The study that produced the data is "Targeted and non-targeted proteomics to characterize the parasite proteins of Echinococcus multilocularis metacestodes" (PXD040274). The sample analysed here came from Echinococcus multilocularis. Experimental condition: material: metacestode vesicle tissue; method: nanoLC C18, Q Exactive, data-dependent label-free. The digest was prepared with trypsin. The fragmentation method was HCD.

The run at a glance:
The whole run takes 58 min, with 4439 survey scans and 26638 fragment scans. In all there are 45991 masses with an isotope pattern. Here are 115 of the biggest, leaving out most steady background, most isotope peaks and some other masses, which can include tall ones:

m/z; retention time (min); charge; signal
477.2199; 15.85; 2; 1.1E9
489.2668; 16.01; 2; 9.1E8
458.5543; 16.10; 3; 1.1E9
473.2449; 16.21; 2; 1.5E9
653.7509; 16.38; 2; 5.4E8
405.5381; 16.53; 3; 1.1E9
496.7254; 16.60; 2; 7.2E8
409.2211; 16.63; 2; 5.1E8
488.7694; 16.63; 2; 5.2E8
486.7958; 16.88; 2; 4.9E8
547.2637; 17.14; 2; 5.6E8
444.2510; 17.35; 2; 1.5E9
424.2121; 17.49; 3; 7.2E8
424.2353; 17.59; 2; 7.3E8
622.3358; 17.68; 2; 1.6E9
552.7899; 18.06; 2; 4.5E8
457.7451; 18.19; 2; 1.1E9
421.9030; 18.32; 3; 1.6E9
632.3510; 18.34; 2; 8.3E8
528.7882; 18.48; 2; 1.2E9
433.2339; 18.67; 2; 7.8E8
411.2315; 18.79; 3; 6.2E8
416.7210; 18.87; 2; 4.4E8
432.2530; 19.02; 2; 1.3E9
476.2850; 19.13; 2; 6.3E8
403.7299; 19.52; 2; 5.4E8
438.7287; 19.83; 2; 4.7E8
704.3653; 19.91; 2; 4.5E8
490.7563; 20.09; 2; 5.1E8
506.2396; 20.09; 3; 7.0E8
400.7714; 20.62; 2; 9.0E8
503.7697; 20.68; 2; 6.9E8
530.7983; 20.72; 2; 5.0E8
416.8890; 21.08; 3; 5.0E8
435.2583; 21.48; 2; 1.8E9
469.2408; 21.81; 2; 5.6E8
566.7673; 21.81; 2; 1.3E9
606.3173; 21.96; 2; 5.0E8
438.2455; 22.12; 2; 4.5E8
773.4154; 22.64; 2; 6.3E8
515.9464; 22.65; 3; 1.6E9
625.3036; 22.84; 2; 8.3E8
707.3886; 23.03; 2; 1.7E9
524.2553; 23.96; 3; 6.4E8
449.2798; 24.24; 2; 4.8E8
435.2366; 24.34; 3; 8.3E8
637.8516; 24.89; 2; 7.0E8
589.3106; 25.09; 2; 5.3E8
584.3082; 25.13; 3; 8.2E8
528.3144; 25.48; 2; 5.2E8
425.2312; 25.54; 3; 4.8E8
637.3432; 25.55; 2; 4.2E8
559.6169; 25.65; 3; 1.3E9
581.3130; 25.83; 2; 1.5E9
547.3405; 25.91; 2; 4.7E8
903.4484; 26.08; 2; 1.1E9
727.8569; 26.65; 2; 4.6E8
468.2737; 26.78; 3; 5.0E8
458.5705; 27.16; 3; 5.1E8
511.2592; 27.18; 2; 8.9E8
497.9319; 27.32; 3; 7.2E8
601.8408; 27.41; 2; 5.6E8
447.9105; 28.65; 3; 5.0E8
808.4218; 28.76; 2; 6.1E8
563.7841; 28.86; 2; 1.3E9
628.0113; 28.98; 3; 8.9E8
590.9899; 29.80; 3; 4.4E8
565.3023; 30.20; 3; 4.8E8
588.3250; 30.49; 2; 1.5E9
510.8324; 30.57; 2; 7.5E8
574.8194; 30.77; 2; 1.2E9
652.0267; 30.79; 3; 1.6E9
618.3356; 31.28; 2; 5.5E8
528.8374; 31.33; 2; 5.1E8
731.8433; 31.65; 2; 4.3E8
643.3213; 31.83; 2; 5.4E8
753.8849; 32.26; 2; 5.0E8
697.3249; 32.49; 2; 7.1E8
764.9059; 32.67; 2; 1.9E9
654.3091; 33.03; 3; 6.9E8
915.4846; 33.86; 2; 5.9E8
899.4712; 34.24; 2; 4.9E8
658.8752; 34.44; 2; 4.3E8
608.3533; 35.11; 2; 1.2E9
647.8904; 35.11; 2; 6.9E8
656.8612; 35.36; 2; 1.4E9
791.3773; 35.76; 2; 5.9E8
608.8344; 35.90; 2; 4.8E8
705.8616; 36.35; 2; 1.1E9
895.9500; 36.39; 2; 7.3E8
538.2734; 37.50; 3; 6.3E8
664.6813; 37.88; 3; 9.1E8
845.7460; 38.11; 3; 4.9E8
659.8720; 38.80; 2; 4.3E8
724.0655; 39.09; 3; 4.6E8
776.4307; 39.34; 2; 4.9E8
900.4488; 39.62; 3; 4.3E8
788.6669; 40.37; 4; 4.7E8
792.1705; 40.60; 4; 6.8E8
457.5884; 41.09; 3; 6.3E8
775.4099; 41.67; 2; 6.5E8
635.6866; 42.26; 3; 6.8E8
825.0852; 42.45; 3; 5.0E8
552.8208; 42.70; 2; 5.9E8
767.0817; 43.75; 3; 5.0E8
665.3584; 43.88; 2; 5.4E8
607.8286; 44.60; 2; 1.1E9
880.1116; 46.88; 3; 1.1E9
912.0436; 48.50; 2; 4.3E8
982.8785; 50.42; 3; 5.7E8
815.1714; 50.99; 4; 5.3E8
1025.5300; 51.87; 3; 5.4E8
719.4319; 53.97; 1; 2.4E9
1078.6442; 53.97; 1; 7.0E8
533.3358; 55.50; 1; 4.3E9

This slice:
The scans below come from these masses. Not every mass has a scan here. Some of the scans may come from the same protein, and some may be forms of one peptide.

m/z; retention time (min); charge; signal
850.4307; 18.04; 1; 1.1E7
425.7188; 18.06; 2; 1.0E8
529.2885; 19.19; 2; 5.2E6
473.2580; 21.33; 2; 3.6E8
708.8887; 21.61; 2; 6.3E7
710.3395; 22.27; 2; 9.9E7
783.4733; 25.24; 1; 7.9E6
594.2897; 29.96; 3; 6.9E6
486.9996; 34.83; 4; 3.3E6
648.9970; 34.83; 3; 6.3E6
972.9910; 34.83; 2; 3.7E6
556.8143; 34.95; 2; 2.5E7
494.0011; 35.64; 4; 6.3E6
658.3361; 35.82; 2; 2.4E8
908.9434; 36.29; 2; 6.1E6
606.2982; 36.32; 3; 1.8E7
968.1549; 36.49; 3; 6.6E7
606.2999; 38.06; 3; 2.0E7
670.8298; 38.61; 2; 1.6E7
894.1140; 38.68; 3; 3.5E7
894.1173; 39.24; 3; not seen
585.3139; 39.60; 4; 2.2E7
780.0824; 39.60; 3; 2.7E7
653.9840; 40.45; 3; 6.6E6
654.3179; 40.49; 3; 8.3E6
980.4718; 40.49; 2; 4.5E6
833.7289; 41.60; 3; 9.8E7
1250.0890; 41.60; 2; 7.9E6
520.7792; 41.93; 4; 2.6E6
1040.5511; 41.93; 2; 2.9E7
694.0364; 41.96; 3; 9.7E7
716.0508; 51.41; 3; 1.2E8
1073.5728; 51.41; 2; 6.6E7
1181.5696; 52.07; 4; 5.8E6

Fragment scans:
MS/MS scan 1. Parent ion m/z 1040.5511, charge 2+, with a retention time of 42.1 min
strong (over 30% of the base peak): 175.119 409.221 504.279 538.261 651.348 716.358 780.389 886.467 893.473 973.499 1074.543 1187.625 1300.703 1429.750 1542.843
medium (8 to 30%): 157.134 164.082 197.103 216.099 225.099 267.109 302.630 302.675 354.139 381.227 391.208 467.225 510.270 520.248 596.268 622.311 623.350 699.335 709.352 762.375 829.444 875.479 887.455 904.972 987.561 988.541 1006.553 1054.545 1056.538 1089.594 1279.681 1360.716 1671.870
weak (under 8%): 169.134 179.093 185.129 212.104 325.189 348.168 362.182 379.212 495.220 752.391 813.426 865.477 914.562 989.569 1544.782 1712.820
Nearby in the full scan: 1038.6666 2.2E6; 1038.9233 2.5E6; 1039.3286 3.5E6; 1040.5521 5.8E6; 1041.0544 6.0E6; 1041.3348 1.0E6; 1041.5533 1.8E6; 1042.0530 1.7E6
Top candidate: ALSHELELLTSGIPDSLER
Match probability: 99%
From: UTP--glucose-1-phosphate uridylyltransferase (EmuJ_000843500, A0A068Y7S5)
Interpreted peaks: 1074.543 is y(10), 716.358 is y(6), 504.279 is y(4), 538.261 is b(5), 780.389 is b(7), 1187.625 is y(11), 893.473 is b(8), 1300.703 is y(12), 1542.843 is y(14), 1429.750 is y(13), 651.348 is b(6), 973.499 is y(9), 886.467 is y(8), 175.119 is y(1), 409.221 is b(4), 1006.553 is b(9), 225.099 is internal SH, 354.139 is internal SHE, 1671.870 is y(15), 381.227 is a(4), 510.270 is a(5), 267.109 is internal HE, 467.225 is internal LSHE, 157.134 is a(2), 623.350 is a(6), 699.335 is y(6)-NH3, 391.208 is b(4)-H2O, 197.103 is internal SH-CO, 988.541 is b(9)-H2O, 762.375 is b(7)-H2O, 829.444 is y(7), 1056.538 is y(10)-H2O, 904.972 is y(16)++, 1089.594 is b(10)-H2O, 520.248 is b(5)-H2O, 865.477 is a(8), 752.391 is a(7), 185.129 is b(2)

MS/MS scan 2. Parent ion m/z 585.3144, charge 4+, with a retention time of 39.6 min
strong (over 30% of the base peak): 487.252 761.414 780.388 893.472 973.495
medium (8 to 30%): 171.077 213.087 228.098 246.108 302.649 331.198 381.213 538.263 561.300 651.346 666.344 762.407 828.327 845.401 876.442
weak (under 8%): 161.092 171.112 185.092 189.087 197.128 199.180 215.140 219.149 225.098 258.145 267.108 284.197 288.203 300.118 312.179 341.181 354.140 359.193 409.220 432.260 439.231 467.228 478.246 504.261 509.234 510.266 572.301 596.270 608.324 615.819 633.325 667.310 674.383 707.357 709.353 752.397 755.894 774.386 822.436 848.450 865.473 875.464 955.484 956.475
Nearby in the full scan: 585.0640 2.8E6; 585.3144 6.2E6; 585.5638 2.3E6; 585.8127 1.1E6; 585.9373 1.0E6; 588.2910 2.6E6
Top candidate: ALSHELELLTSGIPDSLEREK selected as M+1
Match probability: 99%
From: UTP--glucose-1-phosphate uridylyltransferase (EmuJ_000843500, A0A068Y7S5)
Interpreted peaks: 973.495 is y(8), 487.252 is y(8)++, 780.388 is b(7), 761.414 is y(6), 893.472 is b(8), 228.098 is internal TSG-H2O, 246.108 is internal TSG, 538.263 is b(5), 876.442 is y(7), 651.346 is b(6), 213.087 is internal PD, 561.300 is y(4), 171.077 is internal TS-H2O, 666.344 is y(12)++, 381.213 is y(6)++, 478.246 is y(8)-H2O++, 615.819 is y(11)++, 354.140 is internal SHE, 171.112 is internal GI, 432.260 is y(3), 189.087 is internal TS, 161.092 is internal TS-CO, 215.140 is internal LT, 955.484 is y(8)-H2O, 359.193 is internal LTSG, 185.092 is internal PD-CO, 956.475 is y(8)-NH3, 225.098 is internal SH, 467.228 is internal LSHE, 409.220 is b(4), 197.128 is internal LT-H2O, 674.383 is y(5), 752.397 is a(7), 875.464 is b(8)-H2O, 865.473 is a(8), 572.301 is y(10)++, 258.145 is y(2)-H2O, 267.108 is internal HE, 300.118 is internal PDS, 509.234 is internal HELE, 510.266 is a(5)

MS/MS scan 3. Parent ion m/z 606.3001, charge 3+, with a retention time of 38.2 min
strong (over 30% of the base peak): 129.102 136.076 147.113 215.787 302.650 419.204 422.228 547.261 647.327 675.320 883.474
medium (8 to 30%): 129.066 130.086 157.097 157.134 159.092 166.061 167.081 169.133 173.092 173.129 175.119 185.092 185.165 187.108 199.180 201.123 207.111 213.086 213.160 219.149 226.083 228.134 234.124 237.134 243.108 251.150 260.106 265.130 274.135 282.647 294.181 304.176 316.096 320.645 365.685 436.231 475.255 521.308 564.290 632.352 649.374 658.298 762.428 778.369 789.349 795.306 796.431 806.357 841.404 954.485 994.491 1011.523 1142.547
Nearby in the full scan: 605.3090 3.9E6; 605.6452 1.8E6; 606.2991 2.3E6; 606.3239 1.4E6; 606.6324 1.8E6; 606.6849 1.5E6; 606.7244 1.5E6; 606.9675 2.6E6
Top candidate: RFDQQMQSFQNLFK
Match probability: 99%
From: UTP--glucose-1-phosphate uridylyltransferase (EmuJ_000843500, A0A068Y7S5)
Interpreted peaks: 675.320 is b(5), 419.204 is b(3), 129.102 is y(1)-H2O, 547.261 is b(4), 147.113 is y(1), 883.474 is y(7), 647.327 is a(5), 130.086 is y(1)-NH3, 806.357 is b(6), 778.369 is a(6), 294.181 is y(2), 274.135 is b(4)++, 521.308 is y(4), 796.431 is y(6), 994.491 is y(8)-NH3, 265.130 is b(4)-H2O++, 658.298 is b(5)-NH3, 649.374 is y(5), 1011.523 is y(8), 304.176 is b(2)

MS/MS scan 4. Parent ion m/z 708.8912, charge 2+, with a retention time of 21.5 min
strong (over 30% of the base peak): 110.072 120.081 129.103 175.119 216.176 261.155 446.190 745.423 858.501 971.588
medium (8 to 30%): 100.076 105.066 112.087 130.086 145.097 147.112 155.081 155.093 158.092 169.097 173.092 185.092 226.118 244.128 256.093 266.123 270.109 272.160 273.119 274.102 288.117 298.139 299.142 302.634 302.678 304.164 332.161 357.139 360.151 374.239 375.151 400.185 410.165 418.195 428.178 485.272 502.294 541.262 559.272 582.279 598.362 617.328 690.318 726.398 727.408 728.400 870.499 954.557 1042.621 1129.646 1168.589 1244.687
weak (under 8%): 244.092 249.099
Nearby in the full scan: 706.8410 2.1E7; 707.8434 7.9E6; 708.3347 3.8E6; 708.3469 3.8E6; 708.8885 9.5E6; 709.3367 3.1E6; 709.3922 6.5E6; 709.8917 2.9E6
Top candidate: ATDSAIIKDQLNK
Match probability: 99%
From: UTP--glucose-1-phosphate uridylyltransferase (EmuJ_000843500, A0A068Y7S5)
Interpreted peaks: 858.501 is y(7), 129.103 is y(1)-H2O, 745.423 is y(6), 261.155 is y(2), 971.588 is y(8), 446.190 is b(5), 428.178 is b(5)-H2O, 145.097 is a(2), 173.092 is b(2), 617.328 is y(5), 375.151 is b(4), 728.400 is y(6)-NH3, 147.112 is y(1), 485.272 is y(4)-NH3, 256.093 is internal DSA-H2O, 270.109 is b(3)-H2O, 502.294 is y(4), 559.272 is b(6), 244.128 is y(2)-NH3, 357.139 is b(4)-H2O, 130.086 is y(1)-NH3, 155.081 is b(2)-H2O, 274.102 is internal DSA, 727.408 is y(6)-H2O, 374.239 is y(3), 1042.621 is y(9), 1244.687 is y(11), 1129.646 is y(10), 418.195 is a(5), 541.262 is b(6)-H2O, 288.117 is b(3), 272.160 is internal SAI, 954.557 is y(8)-NH3, 244.092 is internal DQ

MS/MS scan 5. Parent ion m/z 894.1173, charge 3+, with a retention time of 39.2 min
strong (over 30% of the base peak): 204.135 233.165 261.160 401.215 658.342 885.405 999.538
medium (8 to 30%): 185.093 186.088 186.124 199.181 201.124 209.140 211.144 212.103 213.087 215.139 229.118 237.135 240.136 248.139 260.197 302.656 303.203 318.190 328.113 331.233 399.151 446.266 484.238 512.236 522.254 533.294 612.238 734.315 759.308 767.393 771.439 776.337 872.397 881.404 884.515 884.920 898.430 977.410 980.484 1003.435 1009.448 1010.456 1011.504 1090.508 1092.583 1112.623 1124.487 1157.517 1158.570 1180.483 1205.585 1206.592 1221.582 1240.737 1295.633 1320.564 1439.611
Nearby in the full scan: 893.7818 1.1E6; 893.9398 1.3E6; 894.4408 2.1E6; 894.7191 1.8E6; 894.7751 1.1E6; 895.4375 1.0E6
Top candidate: FIETTKDC(+57.02)EWEKIDLLPDDALK selected as M+1
Match probability: 99%
From: UTP--glucose-1-phosphate uridylyltransferase (EmuJ_000843500, A0A068Y7S5)
Interpreted peaks: 233.165 is a(2), 658.342 is y(6), 999.538 is y(9), 261.160 is b(2), 1112.623 is y(10), 328.113 is internal PDD, 1011.504 is b(16)++, 898.430 is b(14)++, 884.515 is y(8), 771.439 is y(7), 399.151 is internal PDDA, 512.236 is internal PDDAL, 331.233 is y(3), 446.266 is y(4), 260.197 is y(2), 980.484 is y(16)++, 1124.487 is b(9), 1240.737 is y(11), 1439.611 is b(11)

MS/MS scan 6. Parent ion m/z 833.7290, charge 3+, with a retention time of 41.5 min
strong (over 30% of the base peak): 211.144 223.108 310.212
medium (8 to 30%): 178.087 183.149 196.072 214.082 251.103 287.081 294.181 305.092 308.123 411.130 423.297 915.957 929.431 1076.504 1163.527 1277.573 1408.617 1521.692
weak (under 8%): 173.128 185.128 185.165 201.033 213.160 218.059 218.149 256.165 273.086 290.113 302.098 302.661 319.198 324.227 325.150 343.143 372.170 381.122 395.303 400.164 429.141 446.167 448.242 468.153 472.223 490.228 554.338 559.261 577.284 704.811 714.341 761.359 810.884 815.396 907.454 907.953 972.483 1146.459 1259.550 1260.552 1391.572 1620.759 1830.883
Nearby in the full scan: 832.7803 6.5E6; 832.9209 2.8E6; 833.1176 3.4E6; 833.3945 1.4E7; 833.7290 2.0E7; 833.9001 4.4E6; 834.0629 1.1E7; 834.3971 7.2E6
Top candidate: SYGC(+57.02)SIPLVLMNSFNTHEETAK selected as M+1
Match probability: 99%
From: UTP--glucose-1-phosphate uridylyltransferase (EmuJ_000843500, A0A068Y7S5)
Interpreted peaks: 223.108 is a(2), 211.144 is internal IP, 310.212 is internal PLV, 183.149 is internal IP-CO, 251.103 is b(2), 1277.573 is y(11), 287.081 is internal GC(+57.02)S-H2O, 423.297 is internal IPLV, 1408.617 is y(12), 1521.692 is y(13), 915.957 is y(16)++, 1163.527 is y(10), 305.092 is internal GC(+57.02)S, 929.431 is y(8), 308.123 is b(3), 1076.504 is y(9), 714.341 is y(6), 907.953 is y(16)-NH3++ isotope, 218.059 is internal GC(+57.02), 577.284 is y(5), 1260.552 is y(11)-NH3, 448.242 is y(4), 815.396 is y(7), 761.359 is y(13)++, 290.113 is b(3)-H2O, 810.884 is y(14)++, 907.454 is y(16)-NH3++, 213.160 is internal LV, 319.198 is y(3), 1259.550 is y(11)-H2O, 704.811 is y(12)++, 554.338 is internal PLVLM, 1620.759 is y(14), 324.227 is internal IPL, 1830.883 is y(16), 185.165 is internal LV-CO, 468.153 is b(4), 972.483 is y(17)++, 218.149 is y(2), 1391.572 is y(12)-NH3, 381.122 is internal YGC(+57.02), 559.261 is y(5)-H2O

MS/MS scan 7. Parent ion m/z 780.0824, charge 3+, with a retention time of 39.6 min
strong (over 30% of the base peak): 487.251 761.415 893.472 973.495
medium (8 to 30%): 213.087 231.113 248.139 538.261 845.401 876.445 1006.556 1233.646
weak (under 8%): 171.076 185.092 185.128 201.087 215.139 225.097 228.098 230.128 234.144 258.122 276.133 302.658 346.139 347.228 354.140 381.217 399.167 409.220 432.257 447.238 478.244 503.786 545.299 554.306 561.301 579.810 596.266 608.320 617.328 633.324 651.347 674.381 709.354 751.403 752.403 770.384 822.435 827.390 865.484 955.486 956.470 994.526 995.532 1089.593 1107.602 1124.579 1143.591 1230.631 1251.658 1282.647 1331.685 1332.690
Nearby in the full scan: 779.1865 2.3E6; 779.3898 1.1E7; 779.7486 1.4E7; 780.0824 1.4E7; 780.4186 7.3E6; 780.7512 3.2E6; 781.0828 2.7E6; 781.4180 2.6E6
Top candidate: ALSHELELLTSGIPDSLEREK selected as M+1
Match probability: 99%
From: UTP--glucose-1-phosphate uridylyltransferase (EmuJ_000843500, A0A068Y7S5)
Interpreted peaks: 973.495 is y(8), 893.472 is b(8), 487.251 is y(8)++, 761.415 is y(6), 1006.556 is b(9), 876.445 is y(7), 1233.646 is b(12)-H2O, 538.261 is b(5), 213.087 is internal PD, 651.347 is b(6), 1230.631 is y(11), 1251.658 is b(12), 956.470 is y(8)-NH3, 432.257 is y(3), 1143.591 is y(10), 478.244 is y(8)-H2O++, 1089.593 is b(10)-H2O, 554.306 is b(10)++, 617.328 is b(12)-H2O++, 447.238 is b(8)++, 955.486 is y(8)-H2O, 185.092 is internal PD-CO, 561.301 is y(4), 503.786 is b(9)++, 1332.690 is y(12) isotope, 1107.602 is b(10), 1331.685 is y(12), 674.381 is y(5), 354.140 is internal SHE, 545.299 is b(10)-H2O++, 215.139 is internal LT, 185.128 is b(2), 225.097 is internal SH, 409.220 is b(4)

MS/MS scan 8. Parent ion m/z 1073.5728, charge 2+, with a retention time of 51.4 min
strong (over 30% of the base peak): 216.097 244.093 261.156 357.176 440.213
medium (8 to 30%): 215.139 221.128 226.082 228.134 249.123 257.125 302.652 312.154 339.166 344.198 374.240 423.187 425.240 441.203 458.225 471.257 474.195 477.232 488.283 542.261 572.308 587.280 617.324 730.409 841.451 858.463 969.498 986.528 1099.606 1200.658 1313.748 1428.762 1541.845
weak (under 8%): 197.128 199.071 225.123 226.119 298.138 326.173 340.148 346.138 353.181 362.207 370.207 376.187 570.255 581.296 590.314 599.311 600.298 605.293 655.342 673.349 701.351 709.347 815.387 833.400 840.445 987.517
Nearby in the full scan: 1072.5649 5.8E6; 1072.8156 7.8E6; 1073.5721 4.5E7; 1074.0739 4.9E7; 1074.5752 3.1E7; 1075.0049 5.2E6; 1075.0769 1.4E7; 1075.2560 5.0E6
Top candidate: NELTFLDLTIQQIENLNK
Match probability: 99%
From: UTP--glucose-1-phosphate uridylyltransferase (EmuJ_000843500, A0A068Y7S5)
Interpreted peaks: 244.093 is b(2), 357.176 is b(3), 440.213 is b(4)-H2O, 216.097 is a(2), 261.156 is y(2), 617.324 is y(5), 458.225 is b(4), 488.283 is y(4), 226.082 is b(2)-H2O, 1200.658 is y(10), 986.528 is y(8), 730.409 is y(6), 1428.762 is y(12), 215.139 is internal LT, 1099.606 is y(9), 587.280 is b(5)-H2O, 969.498 is y(8)-NH3, 441.203 is b(4)-NH3, 858.463 is y(7), 339.166 is b(3)-H2O, 344.198 is internal LTF-H2O, 249.123 is internal TF, 1313.748 is y(11), 374.240 is y(3), 221.128 is internal TF-CO, 257.125 is internal QQ, 471.257 is y(4)-NH3, 1541.845 is y(13), 228.134 is internal NL, 477.232 is internal TFLD, 340.148 is b(3)-NH3, 605.293 is b(5), 376.187 is internal FLD, 370.207 is internal IQQ, 833.400 is b(7), 701.351 is b(6)-NH3, 362.207 is internal LTF, 599.311 is y(5)-H2O, 197.128 is internal LT-H2O, 600.298 is y(5)-NH3, 815.387 is b(7)-H2O

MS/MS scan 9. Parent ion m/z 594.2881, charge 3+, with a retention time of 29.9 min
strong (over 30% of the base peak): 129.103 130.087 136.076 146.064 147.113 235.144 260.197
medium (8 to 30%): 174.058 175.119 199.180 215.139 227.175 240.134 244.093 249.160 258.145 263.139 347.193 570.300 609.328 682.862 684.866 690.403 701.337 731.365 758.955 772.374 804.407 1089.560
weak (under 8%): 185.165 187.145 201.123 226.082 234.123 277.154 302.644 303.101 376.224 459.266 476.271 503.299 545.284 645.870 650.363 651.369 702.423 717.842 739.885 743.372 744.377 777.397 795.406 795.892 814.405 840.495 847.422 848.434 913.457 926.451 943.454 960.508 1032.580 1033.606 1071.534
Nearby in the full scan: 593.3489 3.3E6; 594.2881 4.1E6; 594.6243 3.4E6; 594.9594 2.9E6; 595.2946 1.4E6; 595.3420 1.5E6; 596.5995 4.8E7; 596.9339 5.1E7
Top candidate: (+42.01)-MENFKELTRQDAEK
Match probability: 99%
From: UTP--glucose-1-phosphate uridylyltransferase (EmuJ_000843500, A0A068Y7S5)
Interpreted peaks: 129.103 is y(1)-H2O, 147.113 is y(1), 130.087 is y(1)-NH3, 146.064 is a(1), 174.058 is b(1), 347.193 is y(3), 1089.560 is y(9), 609.328 is y(10)++, 804.407 is y(13)++, 682.862 is y(11)++, 258.145 is y(2)-H2O, 731.365 is y(12)-NH3++, 960.508 is y(8), 739.885 is y(12)++, 1071.534 is y(9)-H2O, 717.842 is b(11)++, 545.284 is y(9)++, 795.406 is y(13)-H2O++, 795.892 is y(13)-NH3++, 303.101 is b(2), 847.422 is y(7)
Another precursor seems to contribute: RGGDIAMAYADTTLAEK (3+), giving 570.300 is b(6), 701.337 is b(7), 772.374 is b(8), 777.397 is y(7), 848.434 is y(8)

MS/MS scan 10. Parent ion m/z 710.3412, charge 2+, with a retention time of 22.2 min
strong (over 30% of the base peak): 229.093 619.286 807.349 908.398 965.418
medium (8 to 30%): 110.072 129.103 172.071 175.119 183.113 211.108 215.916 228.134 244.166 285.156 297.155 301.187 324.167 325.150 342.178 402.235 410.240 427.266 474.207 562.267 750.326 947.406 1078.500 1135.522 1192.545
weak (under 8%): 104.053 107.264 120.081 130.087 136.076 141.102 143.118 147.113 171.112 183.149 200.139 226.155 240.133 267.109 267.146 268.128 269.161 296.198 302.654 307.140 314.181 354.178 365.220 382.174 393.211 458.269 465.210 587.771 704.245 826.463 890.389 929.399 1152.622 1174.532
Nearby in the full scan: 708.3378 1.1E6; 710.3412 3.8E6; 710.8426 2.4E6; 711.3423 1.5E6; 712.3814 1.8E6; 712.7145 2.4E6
Top candidate: LNGGLGTGMGC(+57.02)TGPK
Match probability: 99%
From: UTP--glucose-1-phosphate uridylyltransferase (EmuJ_000843500, A0A068Y7S5)
Interpreted peaks: 965.418 is y(10), 807.349 is y(8), 619.286 is y(6), 229.093 is internal NGG, 908.398 is y(9), 228.134 is b(2), 325.150 is b(4)-NH3, 1192.545 is y(13), 301.187 is y(3), 402.235 is y(4), 342.178 is b(4), 947.406 is y(10)-H2O, 244.166 is y(2), 172.071 is internal NG, 1078.500 is y(11), 750.326 is y(7), 129.103 is y(1)-H2O, 211.108 is b(2)-NH3, 285.156 is b(3), 1135.522 is y(12), 324.167 is b(4)-H2O, 562.267 is y(5), 474.207 is y(10)-H2O++, 200.139 is a(2), 147.113 is y(1), 226.155 is y(2)-H2O, 314.181 is a(4), 130.087 is y(1)-NH3, 143.118 is internal GL-CO, 1174.532 is y(13)-H2O, 890.389 is y(9)-H2O, 171.112 is internal GL, 267.146 is b(3)-H2O, 587.771 is y(13)-H2O++, 268.128 is b(3)-NH3, 104.053 is imm. M

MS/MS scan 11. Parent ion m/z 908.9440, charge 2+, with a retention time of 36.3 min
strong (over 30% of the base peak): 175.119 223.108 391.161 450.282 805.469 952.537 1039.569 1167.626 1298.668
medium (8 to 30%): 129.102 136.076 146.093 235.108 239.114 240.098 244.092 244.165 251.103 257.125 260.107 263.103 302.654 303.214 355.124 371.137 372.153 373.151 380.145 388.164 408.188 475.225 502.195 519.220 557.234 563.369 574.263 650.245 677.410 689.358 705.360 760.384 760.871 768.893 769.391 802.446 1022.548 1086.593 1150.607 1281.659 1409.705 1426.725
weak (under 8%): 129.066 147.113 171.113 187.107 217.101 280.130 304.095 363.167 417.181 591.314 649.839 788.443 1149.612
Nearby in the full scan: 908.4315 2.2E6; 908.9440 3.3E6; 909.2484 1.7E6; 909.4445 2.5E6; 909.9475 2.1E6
Top candidate: FDQQMQSFQNLFKR
Match probability: 99%
From: UTP--glucose-1-phosphate uridylyltransferase (EmuJ_000843500, A0A068Y7S5)
Interpreted peaks: 1039.569 is y(8), 1298.668 is y(10), 1167.626 is y(9), 175.119 is y(1), 952.537 is y(7), 391.161 is b(3), 450.282 is y(3), 805.469 is y(6), 519.220 is b(4), 677.410 is y(5), 263.103 is b(2), 1150.607 is y(9)-NH3, 257.125 is internal QQ, 303.214 is y(2), 244.092 is internal DQ, 1426.725 is y(11), 769.391 is y(12)-H2O++ isotope, 372.153 is internal DQQ, 235.108 is a(2), 260.107 is internal QM, 563.369 is y(4), 768.893 is y(12)-H2O++, 1022.548 is y(8)-NH3, 705.360 is y(11)-NH3++, 388.164 is internal QQM, 1409.705 is y(11)-NH3, 373.151 is b(3)-H2O, 502.195 is b(4)-NH3, 788.443 is y(6)-NH3, 649.839 is y(10)++, 363.167 is a(3), 1149.612 is y(9)-H2O

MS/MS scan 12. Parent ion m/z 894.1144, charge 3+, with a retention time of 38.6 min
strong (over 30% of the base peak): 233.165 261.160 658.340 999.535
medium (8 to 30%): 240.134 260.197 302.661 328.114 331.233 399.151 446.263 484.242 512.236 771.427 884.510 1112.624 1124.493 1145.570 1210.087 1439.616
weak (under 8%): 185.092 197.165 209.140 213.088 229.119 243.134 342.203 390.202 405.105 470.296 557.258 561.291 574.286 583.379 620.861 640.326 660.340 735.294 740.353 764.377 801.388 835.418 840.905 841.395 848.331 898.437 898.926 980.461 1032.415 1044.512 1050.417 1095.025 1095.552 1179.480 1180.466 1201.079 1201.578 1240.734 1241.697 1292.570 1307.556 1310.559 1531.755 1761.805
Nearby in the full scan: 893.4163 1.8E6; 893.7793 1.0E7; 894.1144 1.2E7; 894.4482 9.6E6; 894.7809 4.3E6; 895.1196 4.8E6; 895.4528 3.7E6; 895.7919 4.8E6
Top candidate: FIETTKDC(+57.02)EWEKIDLLPDDALK selected as M+1
Match probability: 99%
From: UTP--glucose-1-phosphate uridylyltransferase (EmuJ_000843500, A0A068Y7S5)
Interpreted peaks: 233.165 is a(2), 658.340 is y(6), 999.535 is y(9), 261.160 is b(2), 1112.624 is y(10), 328.114 is internal PDD, 771.427 is y(7), 884.510 is y(8), 399.151 is internal PDDA, 331.233 is y(3), 446.263 is y(4), 512.236 is internal PDDAL, 1210.087 is y(20)++, 260.197 is y(2), 1145.570 is y(19)++, 1124.493 is b(9), 1439.616 is b(11), 390.202 is b(3), 342.203 is internal IDL, 213.088 is internal PD, 1201.578 is b(20)-H2O++, 405.105 is internal DC(+57.02)E, 640.326 is y(6)-H2O, 574.286 is b(5)-H2O, 835.418 is b(7), 229.119 is internal ID, 185.092 is internal PD-CO, 243.134 is internal IE, 980.461 is y(16)++, 1310.559 is b(10), 1201.079 is y(20)-H2O++, 470.296 is internal KIDL, 840.905 is b(13)++, 1292.570 is b(10)-H2O, 1044.512 is y(17)++, 620.861 is y(11)++, 561.291 is y(5)

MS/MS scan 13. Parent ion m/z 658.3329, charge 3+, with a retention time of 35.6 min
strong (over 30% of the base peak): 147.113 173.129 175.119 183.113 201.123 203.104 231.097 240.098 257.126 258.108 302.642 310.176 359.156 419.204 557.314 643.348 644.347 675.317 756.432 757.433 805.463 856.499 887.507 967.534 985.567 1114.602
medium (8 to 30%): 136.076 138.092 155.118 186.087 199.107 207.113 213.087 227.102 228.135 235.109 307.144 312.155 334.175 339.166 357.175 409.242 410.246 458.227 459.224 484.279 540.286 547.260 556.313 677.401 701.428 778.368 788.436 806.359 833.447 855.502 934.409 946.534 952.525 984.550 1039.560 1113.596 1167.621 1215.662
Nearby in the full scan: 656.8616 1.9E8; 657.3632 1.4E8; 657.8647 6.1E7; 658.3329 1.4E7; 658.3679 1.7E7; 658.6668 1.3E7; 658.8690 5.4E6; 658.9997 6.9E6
Relative to scan 3, this peptide measures about 156.10 Da heavier. The peaks in common include scan 3's b(3), b(4), b(5) and b(6). Shifted by that mass: scan 3's y(4) to 677.401 (y(5) here), y(5) to 805.463 (y(6) here), y(6) to 952.525 (y(7) here), y(7) to 1039.560 (y(8) here), y(8) to 1167.621 (y(9) here).
Top candidate: RFDQQMQSFQNLFKR
Match probability: 90%
From: UTP--glucose-1-phosphate uridylyltransferase (EmuJ_000843500, A0A068Y7S5)
Interpreted peaks: 675.317 is b(5), 175.119 is y(1), 419.204 is b(3), 805.463 is y(6), 1039.560 is y(8), 677.401 is y(5), 952.525 is y(7), 547.260 is b(4), 806.359 is b(6), 788.436 is y(6)-NH3, 1167.621 is y(9), 934.409 is b(7)

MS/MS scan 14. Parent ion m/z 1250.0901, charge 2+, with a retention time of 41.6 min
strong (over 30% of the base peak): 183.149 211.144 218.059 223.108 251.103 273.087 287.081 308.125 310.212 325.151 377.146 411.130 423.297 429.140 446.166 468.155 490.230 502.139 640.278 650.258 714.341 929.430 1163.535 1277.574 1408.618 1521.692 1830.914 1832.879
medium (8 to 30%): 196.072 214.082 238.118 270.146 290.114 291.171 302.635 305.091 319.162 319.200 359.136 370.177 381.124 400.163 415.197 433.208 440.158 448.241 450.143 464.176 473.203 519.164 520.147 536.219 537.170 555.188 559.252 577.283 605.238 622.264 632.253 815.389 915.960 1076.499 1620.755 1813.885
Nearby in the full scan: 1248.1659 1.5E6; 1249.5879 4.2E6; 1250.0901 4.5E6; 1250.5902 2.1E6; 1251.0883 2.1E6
Top candidate: SYGC(+57.02)SIPLVLMNSFNTHEETAK selected as M+1
Match probability: 99%
From: UTP--glucose-1-phosphate uridylyltransferase (EmuJ_000843500, A0A068Y7S5)
Interpreted peaks: 1830.914 is y(16), 211.144 is internal IP, 310.212 is internal PLV, 251.103 is b(2), 1521.692 is y(13), 223.108 is a(2), 1408.618 is y(12), 287.081 is internal GC(+57.02)S-H2O, 1277.574 is y(11), 308.125 is b(3), 183.149 is internal IP-CO, 714.341 is y(6), 423.297 is internal IPLV, 929.430 is y(8), 468.155 is b(4), 1163.535 is y(10), 650.258 is b(6)-H2O, 218.059 is internal GC(+57.02), 290.114 is b(3)-H2O, 815.389 is y(7), 381.124 is internal YGC(+57.02), 577.283 is y(5), 1076.499 is y(9), 1620.755 is y(14), 1813.885 is y(16)-NH3, 537.170 is b(5)-H2O, 305.091 is internal GC(+57.02)S, 450.143 is b(4)-H2O, 915.960 is y(16)++, 555.188 is b(5), 440.158 is a(4), 448.241 is y(4), 319.200 is y(3)

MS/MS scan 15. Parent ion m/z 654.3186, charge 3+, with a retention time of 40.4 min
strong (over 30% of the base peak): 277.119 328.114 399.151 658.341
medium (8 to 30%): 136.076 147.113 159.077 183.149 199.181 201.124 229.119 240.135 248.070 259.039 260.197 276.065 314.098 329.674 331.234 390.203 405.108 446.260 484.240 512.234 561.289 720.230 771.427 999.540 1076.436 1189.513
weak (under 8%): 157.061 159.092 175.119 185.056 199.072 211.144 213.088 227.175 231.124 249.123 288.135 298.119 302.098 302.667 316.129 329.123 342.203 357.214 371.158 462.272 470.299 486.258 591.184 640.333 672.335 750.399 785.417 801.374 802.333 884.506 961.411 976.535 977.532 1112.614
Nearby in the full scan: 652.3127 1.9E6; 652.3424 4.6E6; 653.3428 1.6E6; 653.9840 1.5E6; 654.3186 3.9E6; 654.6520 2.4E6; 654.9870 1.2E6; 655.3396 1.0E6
Top candidate: DC(+57.02)EWEKIDLLPDDALK selected as M+1
Match probability: 99%
From: UTP--glucose-1-phosphate uridylyltransferase (EmuJ_000843500, A0A068Y7S5)
Interpreted peaks: 658.341 is y(6), 399.151 is internal PDDA, 328.114 is internal PDD, 1076.436 is b(8), 405.108 is b(3), 147.113 is y(1), 276.065 is b(2), 446.260 is y(4), 512.234 is internal PDDAL, 329.674 is y(6)++, 331.234 is y(3), 771.427 is y(7), 720.230 is b(5), 248.070 is a(2), 183.149 is internal LP-CO, 229.119 is internal ID, 201.124 is internal ID-CO, 199.181 is internal LL-CO, 260.197 is y(2), 561.289 is y(5), 999.540 is y(9), 1189.513 is b(9), 159.092 is imm. W, 227.175 is internal LL, 316.129 is internal EW, 591.184 is b(4), 961.411 is b(7), 486.258 is internal EKID, 884.506 is y(8), 302.098 is internal DDA, 470.299 is internal KIDL, 211.144 is internal LP, 213.088 is internal PD, 357.214 is internal KID, 298.119 is internal EW-H2O, 640.333 is y(6)-H2O, 342.203 is internal IDL, 1112.614 is y(10), 288.135 is internal EW-CO

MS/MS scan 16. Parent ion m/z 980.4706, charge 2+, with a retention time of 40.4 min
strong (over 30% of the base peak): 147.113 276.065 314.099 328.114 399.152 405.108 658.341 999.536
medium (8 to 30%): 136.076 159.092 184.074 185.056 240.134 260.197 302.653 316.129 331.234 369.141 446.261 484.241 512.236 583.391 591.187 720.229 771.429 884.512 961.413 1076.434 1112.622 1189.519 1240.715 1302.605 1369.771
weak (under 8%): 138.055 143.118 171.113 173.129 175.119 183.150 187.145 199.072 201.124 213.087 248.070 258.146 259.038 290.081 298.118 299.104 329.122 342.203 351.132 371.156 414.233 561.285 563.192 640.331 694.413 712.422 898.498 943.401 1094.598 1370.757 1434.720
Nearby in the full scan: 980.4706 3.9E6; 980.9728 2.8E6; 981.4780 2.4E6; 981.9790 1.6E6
Top candidate: DC(+57.02)EWEKIDLLPDDALK
Match probability: 99%
From: UTP--glucose-1-phosphate uridylyltransferase (EmuJ_000843500, A0A068Y7S5)
Interpreted peaks: 658.341 is y(6), 405.108 is b(3), 328.114 is internal PDD, 399.152 is internal PDDA, 147.113 is y(1), 999.536 is y(9), 276.065 is b(2), 1112.622 is y(10), 720.229 is b(5), 331.234 is y(3), 446.261 is y(4), 591.187 is b(4), 1240.715 is y(11), 771.429 is y(7), 961.413 is b(7), 512.236 is internal PDDAL, 884.512 is y(8), 260.197 is y(2), 1076.434 is b(8), 1302.605 is b(10), 1189.519 is b(9), 316.129 is internal EW, 159.092 is imm. W, 240.134 is internal EK-H2O, 342.203 is internal IDL, 943.401 is b(7)-H2O, 640.331 is y(6)-H2O, 213.087 is internal PD, 563.192 is a(4), 290.081 is internal C(+57.02)E, 248.070 is a(2), 561.285 is y(5), 298.118 is internal EW-H2O, 258.146 is internal EK

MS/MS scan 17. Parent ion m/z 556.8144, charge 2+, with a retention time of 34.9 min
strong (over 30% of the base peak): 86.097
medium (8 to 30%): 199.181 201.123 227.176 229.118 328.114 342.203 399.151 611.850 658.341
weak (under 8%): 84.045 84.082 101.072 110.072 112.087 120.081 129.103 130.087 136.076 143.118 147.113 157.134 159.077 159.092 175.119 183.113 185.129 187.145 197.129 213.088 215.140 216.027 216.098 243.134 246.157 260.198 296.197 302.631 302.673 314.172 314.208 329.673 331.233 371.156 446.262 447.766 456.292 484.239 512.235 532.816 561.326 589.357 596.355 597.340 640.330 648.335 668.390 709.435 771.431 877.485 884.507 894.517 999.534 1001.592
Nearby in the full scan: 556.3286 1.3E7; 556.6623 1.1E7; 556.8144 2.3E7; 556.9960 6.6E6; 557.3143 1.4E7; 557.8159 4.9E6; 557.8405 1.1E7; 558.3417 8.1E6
Relative to scan 16, the neutral mass is about 847.31 Da lighter. Shared peaks include scan 16's y(1), y(2), y(3), y(4), y(6), y(7), y(8) and y(9). Moved by the same mass: that scan's b(8) to 229.118 (b(2) here), b(9) to 342.203 (b(3) here).
Top candidate: IDLLPDDALK
Match probability: 99%
From: UTP--glucose-1-phosphate uridylyltransferase (EmuJ_000843500, A0A068Y7S5)
Interpreted peaks: 86.097 is imm. L/I, 658.341 is y(6), 199.181 is internal LL-CO, 229.118 is b(2), 227.176 is internal LL, 399.151 is internal PDDA, 342.203 is b(3), 201.123 is a(2), 328.114 is internal PDD, 512.235 is internal PDDAL, 771.431 is y(7), 157.134 is internal AL-CO, 446.262 is y(4), 147.113 is y(1), 884.507 is y(8), 185.129 is internal AL, 331.233 is y(3), 129.103 is y(1)-H2O, 84.082 is imm. K-NH3, 260.198 is y(2), 999.534 is y(9), 314.208 is a(3), 213.088 is internal PD, 130.087 is y(1)-NH3, 329.673 is y(6)++, 640.330 is y(6)-H2O

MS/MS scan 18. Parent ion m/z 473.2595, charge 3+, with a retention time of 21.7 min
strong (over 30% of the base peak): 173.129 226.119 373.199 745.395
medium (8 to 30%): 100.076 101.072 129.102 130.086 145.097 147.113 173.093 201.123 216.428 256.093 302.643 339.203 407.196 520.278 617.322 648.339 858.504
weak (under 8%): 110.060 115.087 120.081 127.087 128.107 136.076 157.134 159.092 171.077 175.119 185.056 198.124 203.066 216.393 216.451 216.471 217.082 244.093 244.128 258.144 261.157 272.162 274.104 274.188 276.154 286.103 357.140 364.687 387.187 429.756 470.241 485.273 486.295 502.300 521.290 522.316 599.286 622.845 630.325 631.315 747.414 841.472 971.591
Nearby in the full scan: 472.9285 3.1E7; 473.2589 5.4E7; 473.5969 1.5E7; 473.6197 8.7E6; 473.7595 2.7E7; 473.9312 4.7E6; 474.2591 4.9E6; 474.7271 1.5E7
Top candidate: ATDSAIIKDQLNK selected as M+1
Match probability: 90%
From: UTP--glucose-1-phosphate uridylyltransferase (EmuJ_000843500, A0A068Y7S5)
Interpreted peaks: 129.102 is y(1)-H2O, 147.113 is y(1), 145.097 is a(2), 101.072 is imm. Q, 858.504 is y(7), 617.322 is y(5), 130.086 is y(1)-NH3, 173.093 is b(2), 261.157 is y(2), 841.472 is y(7)-NH3, 357.140 is b(4)-H2O, 429.756 is y(7)++, 485.273 is y(4)-NH3, 502.300 is y(4), 622.845 is y(11)++, 971.591 is y(8), 486.295 is y(8)++, 244.128 is y(2)-NH3

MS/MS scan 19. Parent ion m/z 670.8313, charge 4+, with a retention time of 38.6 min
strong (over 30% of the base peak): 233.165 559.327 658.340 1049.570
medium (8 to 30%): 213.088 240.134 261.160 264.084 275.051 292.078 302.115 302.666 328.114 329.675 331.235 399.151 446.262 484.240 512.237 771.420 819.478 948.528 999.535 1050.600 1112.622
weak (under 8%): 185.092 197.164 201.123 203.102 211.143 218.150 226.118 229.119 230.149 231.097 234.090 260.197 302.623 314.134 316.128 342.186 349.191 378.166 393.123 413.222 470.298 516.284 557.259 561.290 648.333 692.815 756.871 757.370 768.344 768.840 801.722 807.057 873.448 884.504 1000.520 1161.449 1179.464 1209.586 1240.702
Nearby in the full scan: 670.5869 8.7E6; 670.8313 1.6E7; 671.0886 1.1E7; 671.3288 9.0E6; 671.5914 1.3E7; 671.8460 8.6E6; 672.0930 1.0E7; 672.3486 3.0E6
Top candidate: FIETTKDC(+57.02)EWEKIDLLPDDALK selected as M+1
Match probability: 90%
From: UTP--glucose-1-phosphate uridylyltransferase (EmuJ_000843500, A0A068Y7S5)
Interpreted peaks: 233.165 is a(2), 658.340 is y(6), 399.151 is internal PDDA, 328.114 is internal PDD, 261.160 is b(2), 329.675 is y(6)++, 999.535 is y(9), 446.262 is y(4), 331.235 is y(3), 512.237 is internal PDDAL, 1112.622 is y(10), 771.420 is y(7), 884.504 is y(8), 561.290 is y(5), 260.197 is y(2), 807.057 is y(20)+++, 1240.702 is y(11), 470.298 is internal KIDL

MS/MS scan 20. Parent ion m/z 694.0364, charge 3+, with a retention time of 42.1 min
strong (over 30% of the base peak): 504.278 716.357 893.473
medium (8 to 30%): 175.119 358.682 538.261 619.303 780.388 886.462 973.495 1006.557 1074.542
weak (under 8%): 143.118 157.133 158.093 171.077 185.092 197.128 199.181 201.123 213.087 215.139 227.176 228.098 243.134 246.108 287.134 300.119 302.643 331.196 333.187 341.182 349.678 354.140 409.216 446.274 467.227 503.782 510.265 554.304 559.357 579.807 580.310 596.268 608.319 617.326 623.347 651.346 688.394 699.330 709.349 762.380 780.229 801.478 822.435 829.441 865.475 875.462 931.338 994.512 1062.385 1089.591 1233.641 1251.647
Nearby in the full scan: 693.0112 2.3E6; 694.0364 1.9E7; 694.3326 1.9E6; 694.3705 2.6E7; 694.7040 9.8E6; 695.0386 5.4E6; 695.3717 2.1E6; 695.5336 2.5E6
The same neutral mass as scan 1, in a different charge state and at about the same time. The peaks in common include that scan's b(9), y(1), y(4), y(6), y(7), y(8), y(9) and y(10).
Top candidate: ALSHELELLTSGIPDSLER
Match probability: 99%
From: UTP--glucose-1-phosphate uridylyltransferase (EmuJ_000843500, A0A068Y7S5)
Interpreted peaks: 716.357 is y(6), 893.473 is b(8), 504.278 is y(4), 780.388 is b(7), 358.682 is y(6)++, 886.462 is y(8), 175.119 is y(1), 1006.557 is b(9), 973.495 is y(9), 619.303 is y(5), 1074.542 is y(10), 538.261 is b(5), 651.346 is b(6), 228.098 is internal TSG-H2O, 1233.641 is b(12)-H2O, 829.441 is y(7), 875.462 is b(8)-H2O, 699.330 is y(6)-NH3, 213.087 is internal PD, 215.139 is internal LT, 865.475 is a(8), 1251.647 is b(12), 554.304 is b(10)++, 617.326 is b(12)-H2O++, 409.216 is b(4), 246.108 is internal TSG, 510.265 is a(5), 197.128 is internal LT-H2O, 243.134 is internal EL, 762.380 is b(7)-H2O, 300.119 is internal PDS, 157.133 is a(2), 503.782 is b(9)++, 199.181 is internal LL-CO, 287.134 is y(2)-NH3, 158.093 is y(1)-NH3, 1089.591 is b(10)-H2O, 201.123 is internal LS, 623.347 is a(6), 227.176 is internal LL, 349.678 is y(6)-H2O++, 185.092 is internal PD-CO, 467.227 is internal LSHE, 354.140 is internal SHE

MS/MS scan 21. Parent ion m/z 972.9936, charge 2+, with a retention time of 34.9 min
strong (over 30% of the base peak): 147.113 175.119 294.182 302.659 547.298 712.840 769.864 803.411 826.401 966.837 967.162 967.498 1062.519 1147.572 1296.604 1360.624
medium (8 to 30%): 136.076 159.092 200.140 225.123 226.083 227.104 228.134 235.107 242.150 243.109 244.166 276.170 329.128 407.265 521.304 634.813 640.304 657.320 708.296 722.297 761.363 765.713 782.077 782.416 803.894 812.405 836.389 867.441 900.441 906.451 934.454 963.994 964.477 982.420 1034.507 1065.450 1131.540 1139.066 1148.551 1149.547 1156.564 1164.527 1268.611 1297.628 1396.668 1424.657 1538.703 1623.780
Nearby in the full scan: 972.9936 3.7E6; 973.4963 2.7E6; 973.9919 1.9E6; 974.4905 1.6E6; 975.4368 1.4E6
Against scan 3, the neutral mass is about 128.09 Da heavier. Shared peaks include that scan's y(1), y(2) and y(4). Moved by the same mass: scan 3's b(3) to 547.298 (b(4) here), b(5) to 803.411 (b(6) here), b(6) to 934.454 (b(7) here).
Top candidate: KRFDQQMQSFQNLFK
Match probability: 99%
From: UTP--glucose-1-phosphate uridylyltransferase (EmuJ_000843500, A0A068Y7S5)
Interpreted peaks: 547.298 is b(4), 294.182 is y(2), 147.113 is y(1), 826.401 is b(13)++, 769.864 is b(12)++, 1062.519 is b(8), 803.411 is b(6), 712.840 is b(11)++, 1296.604 is b(10), 964.477 is p-NH3++, 521.304 is y(4), 934.454 is b(7), 1424.657 is b(11), 1538.703 is b(12), 1268.611 is a(10), 1149.547 is b(9), 407.265 is y(3), 243.109 is internal QN, 1396.668 is a(11), 761.363 is b(12)-NH3++, 640.304 is b(10)-NH3++, 963.994 is p-H2O++, 200.140 is internal NL-CO, 900.441 is y(14)-NH3++, 1131.540 is b(9)-H2O, 228.134 is internal NL, 276.170 is y(2)-H2O, 235.107 is internal SF

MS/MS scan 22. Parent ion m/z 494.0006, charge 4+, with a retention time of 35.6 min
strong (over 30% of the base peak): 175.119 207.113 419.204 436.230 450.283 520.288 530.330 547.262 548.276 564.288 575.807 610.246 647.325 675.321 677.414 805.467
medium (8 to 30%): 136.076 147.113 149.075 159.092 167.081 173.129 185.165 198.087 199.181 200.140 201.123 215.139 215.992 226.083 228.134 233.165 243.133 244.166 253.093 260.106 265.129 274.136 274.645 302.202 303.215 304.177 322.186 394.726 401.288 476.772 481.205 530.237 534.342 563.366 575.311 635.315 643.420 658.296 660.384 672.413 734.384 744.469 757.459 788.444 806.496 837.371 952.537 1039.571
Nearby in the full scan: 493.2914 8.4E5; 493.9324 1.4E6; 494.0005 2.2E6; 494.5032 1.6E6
The same neutral mass as scan 13, at another charge and at about the same time. Shared peaks include that scan's b(3), b(4), b(5), y(1), y(5), y(6), y(7) and y(8).
Top candidate: RFDQQMQSFQNLFKR
Match probability: 99%
From: UTP--glucose-1-phosphate uridylyltransferase (EmuJ_000843500, A0A068Y7S5)
Interpreted peaks: 419.204 is b(3), 175.119 is y(1), 675.321 is b(5), 547.262 is b(4), 677.414 is y(5), 575.807 is y(9)-NH3++, 805.467 is y(6), 450.283 is y(3), 520.288 is y(8)++, 647.325 is a(5), 575.311 is y(9)-H2O++, 304.177 is b(2), 1039.571 is y(8), 563.366 is y(4), 788.444 is y(6)-NH3, 952.537 is y(7), 303.215 is y(2), 394.726 is y(6)-NH3++, 200.140 is internal NL-CO, 265.129 is b(4)-H2O++, 658.296 is b(5)-NH3, 274.136 is b(4)++, 228.134 is internal NL, 260.106 is internal QM, 476.772 is y(7)++, 660.384 is y(5)-NH3, 530.237 is b(4)-NH3
Another precursor seems to contribute: HDLDELNIEIIR (3+), giving 253.093 is b(2), 401.288 is y(3), 481.205 is b(4), 530.330 is y(4), 610.246 is b(5), 757.459 is y(6), 837.371 is b(7)

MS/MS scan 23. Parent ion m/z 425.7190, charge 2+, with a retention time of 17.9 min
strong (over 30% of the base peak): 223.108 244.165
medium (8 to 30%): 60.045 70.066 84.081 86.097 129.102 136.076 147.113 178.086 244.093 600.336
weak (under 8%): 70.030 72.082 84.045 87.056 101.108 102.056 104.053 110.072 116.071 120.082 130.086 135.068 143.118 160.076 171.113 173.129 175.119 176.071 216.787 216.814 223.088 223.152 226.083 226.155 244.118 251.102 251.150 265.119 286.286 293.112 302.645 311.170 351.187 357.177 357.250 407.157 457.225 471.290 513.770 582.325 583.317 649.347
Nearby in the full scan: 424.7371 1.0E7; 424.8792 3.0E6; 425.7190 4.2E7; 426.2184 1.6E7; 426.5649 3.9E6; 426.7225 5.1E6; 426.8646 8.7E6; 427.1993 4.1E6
Top candidate: SYENLPK
Match probability: 99%
From: UTP--glucose-1-phosphate uridylyltransferase (EmuJ_000843500, A0A068Y7S5)
Interpreted peaks: 223.108 is a(2), 244.165 is y(2), 136.076 is imm. Y, 129.102 is y(1)-H2O, 86.097 is imm. L/I, 600.336 is y(5), 60.045 is a(1), 84.081 is imm. K-NH3, 147.113 is y(1), 244.093 is internal EN, 70.066 is imm. P, 87.056 is imm. N, 226.155 is y(2)-H2O, 251.102 is b(2), 130.086 is y(1)-NH3, 471.290 is y(4), 357.250 is y(3), 582.325 is y(5)-H2O, 226.083 is internal EN-H2O, 101.108 is imm. K, 293.112 is internal YE, 407.157 is internal YEN, 265.119 is internal YE-CO, 102.056 is imm. E, 357.177 is internal ENL, 84.045 is imm. E-H2O

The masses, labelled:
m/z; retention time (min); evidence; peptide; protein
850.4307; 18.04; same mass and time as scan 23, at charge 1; SYENLPK; UTP--glucose-1-phosphate uridylyltransferase (A0A068Y7S5)
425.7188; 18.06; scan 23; SYENLPK; UTP--glucose-1-phosphate uridylyltransferase (A0A068Y7S5)
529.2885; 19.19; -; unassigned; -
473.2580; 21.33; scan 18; ATDSAIIKDQLNK selected as M+1; UTP--glucose-1-phosphate uridylyltransferase (A0A068Y7S5)
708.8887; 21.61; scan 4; ATDSAIIKDQLNK; UTP--glucose-1-phosphate uridylyltransferase (A0A068Y7S5)
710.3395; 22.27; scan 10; LNGGLGTGMGC(+57.02)TGPK; UTP--glucose-1-phosphate uridylyltransferase (A0A068Y7S5)
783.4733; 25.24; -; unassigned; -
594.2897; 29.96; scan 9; (+42.01)-MENFKELTRQDAEK; UTP--glucose-1-phosphate uridylyltransferase (A0A068Y7S5)
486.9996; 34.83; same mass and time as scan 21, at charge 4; KRFDQQMQSFQNLFK; UTP--glucose-1-phosphate uridylyltransferase (A0A068Y7S5)
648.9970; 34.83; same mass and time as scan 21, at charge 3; KRFDQQMQSFQNLFK; UTP--glucose-1-phosphate uridylyltransferase (A0A068Y7S5)
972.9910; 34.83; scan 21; KRFDQQMQSFQNLFK; UTP--glucose-1-phosphate uridylyltransferase (A0A068Y7S5)
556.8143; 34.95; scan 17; IDLLPDDALK; UTP--glucose-1-phosphate uridylyltransferase (A0A068Y7S5)
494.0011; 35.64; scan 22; RFDQQMQSFQNLFKR; UTP--glucose-1-phosphate uridylyltransferase (A0A068Y7S5)
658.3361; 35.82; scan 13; RFDQQMQSFQNLFKR; UTP--glucose-1-phosphate uridylyltransferase (A0A068Y7S5)
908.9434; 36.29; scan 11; FDQQMQSFQNLFKR; UTP--glucose-1-phosphate uridylyltransferase (A0A068Y7S5)
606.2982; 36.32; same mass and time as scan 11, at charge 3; FDQQMQSFQNLFKR; UTP--glucose-1-phosphate uridylyltransferase (A0A068Y7S5)
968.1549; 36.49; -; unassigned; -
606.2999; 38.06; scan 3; RFDQQMQSFQNLFK; UTP--glucose-1-phosphate uridylyltransferase (A0A068Y7S5)
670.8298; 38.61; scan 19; FIETTKDC(+57.02)EWEKIDLLPDDALK selected as M+1; UTP--glucose-1-phosphate uridylyltransferase (A0A068Y7S5)
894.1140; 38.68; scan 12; FIETTKDC(+57.02)EWEKIDLLPDDALK selected as M+1; UTP--glucose-1-phosphate uridylyltransferase (A0A068Y7S5)
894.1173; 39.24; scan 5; FIETTKDC(+57.02)EWEKIDLLPDDALK selected as M+1; UTP--glucose-1-phosphate uridylyltransferase (A0A068Y7S5)
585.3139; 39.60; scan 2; ALSHELELLTSGIPDSLEREK selected as M+1; UTP--glucose-1-phosphate uridylyltransferase (A0A068Y7S5)
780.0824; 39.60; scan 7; ALSHELELLTSGIPDSLEREK selected as M+1; UTP--glucose-1-phosphate uridylyltransferase (A0A068Y7S5)
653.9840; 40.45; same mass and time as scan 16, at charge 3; DC(+57.02)EWEKIDLLPDDALK; UTP--glucose-1-phosphate uridylyltransferase (A0A068Y7S5)
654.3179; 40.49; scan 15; DC(+57.02)EWEKIDLLPDDALK selected as M+1; UTP--glucose-1-phosphate uridylyltransferase (A0A068Y7S5)
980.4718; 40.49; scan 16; DC(+57.02)EWEKIDLLPDDALK; UTP--glucose-1-phosphate uridylyltransferase (A0A068Y7S5)
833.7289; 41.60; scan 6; SYGC(+57.02)SIPLVLMNSFNTHEETAK selected as M+1; UTP--glucose-1-phosphate uridylyltransferase (A0A068Y7S5)
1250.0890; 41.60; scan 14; SYGC(+57.02)SIPLVLMNSFNTHEETAK selected as M+1; UTP--glucose-1-phosphate uridylyltransferase (A0A068Y7S5)
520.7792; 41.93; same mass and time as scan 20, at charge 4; ALSHELELLTSGIPDSLER; UTP--glucose-1-phosphate uridylyltransferase (A0A068Y7S5)
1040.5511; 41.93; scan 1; ALSHELELLTSGIPDSLER; UTP--glucose-1-phosphate uridylyltransferase (A0A068Y7S5)
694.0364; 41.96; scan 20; ALSHELELLTSGIPDSLER; UTP--glucose-1-phosphate uridylyltransferase (A0A068Y7S5)
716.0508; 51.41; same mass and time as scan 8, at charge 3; NELTFLDLTIQQIENLNK; UTP--glucose-1-phosphate uridylyltransferase (A0A068Y7S5)
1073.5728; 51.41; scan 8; NELTFLDLTIQQIENLNK; UTP--glucose-1-phosphate uridylyltransferase (A0A068Y7S5)
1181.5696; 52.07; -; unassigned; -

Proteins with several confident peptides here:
- Scans 1, 2, 3, 4, 5, 6, 7, 8, 9, 10, 11, 12, 13, 14, 15, 16, 17, 18, 19, 20, 21, 22 and 23: 15 peptides of UTP--glucose-1-phosphate uridylyltransferase (EmuJ_000843500, A0A068Y7S5). These scans cover residues 1-93, 99-113 and 120-159 of its 507 residues.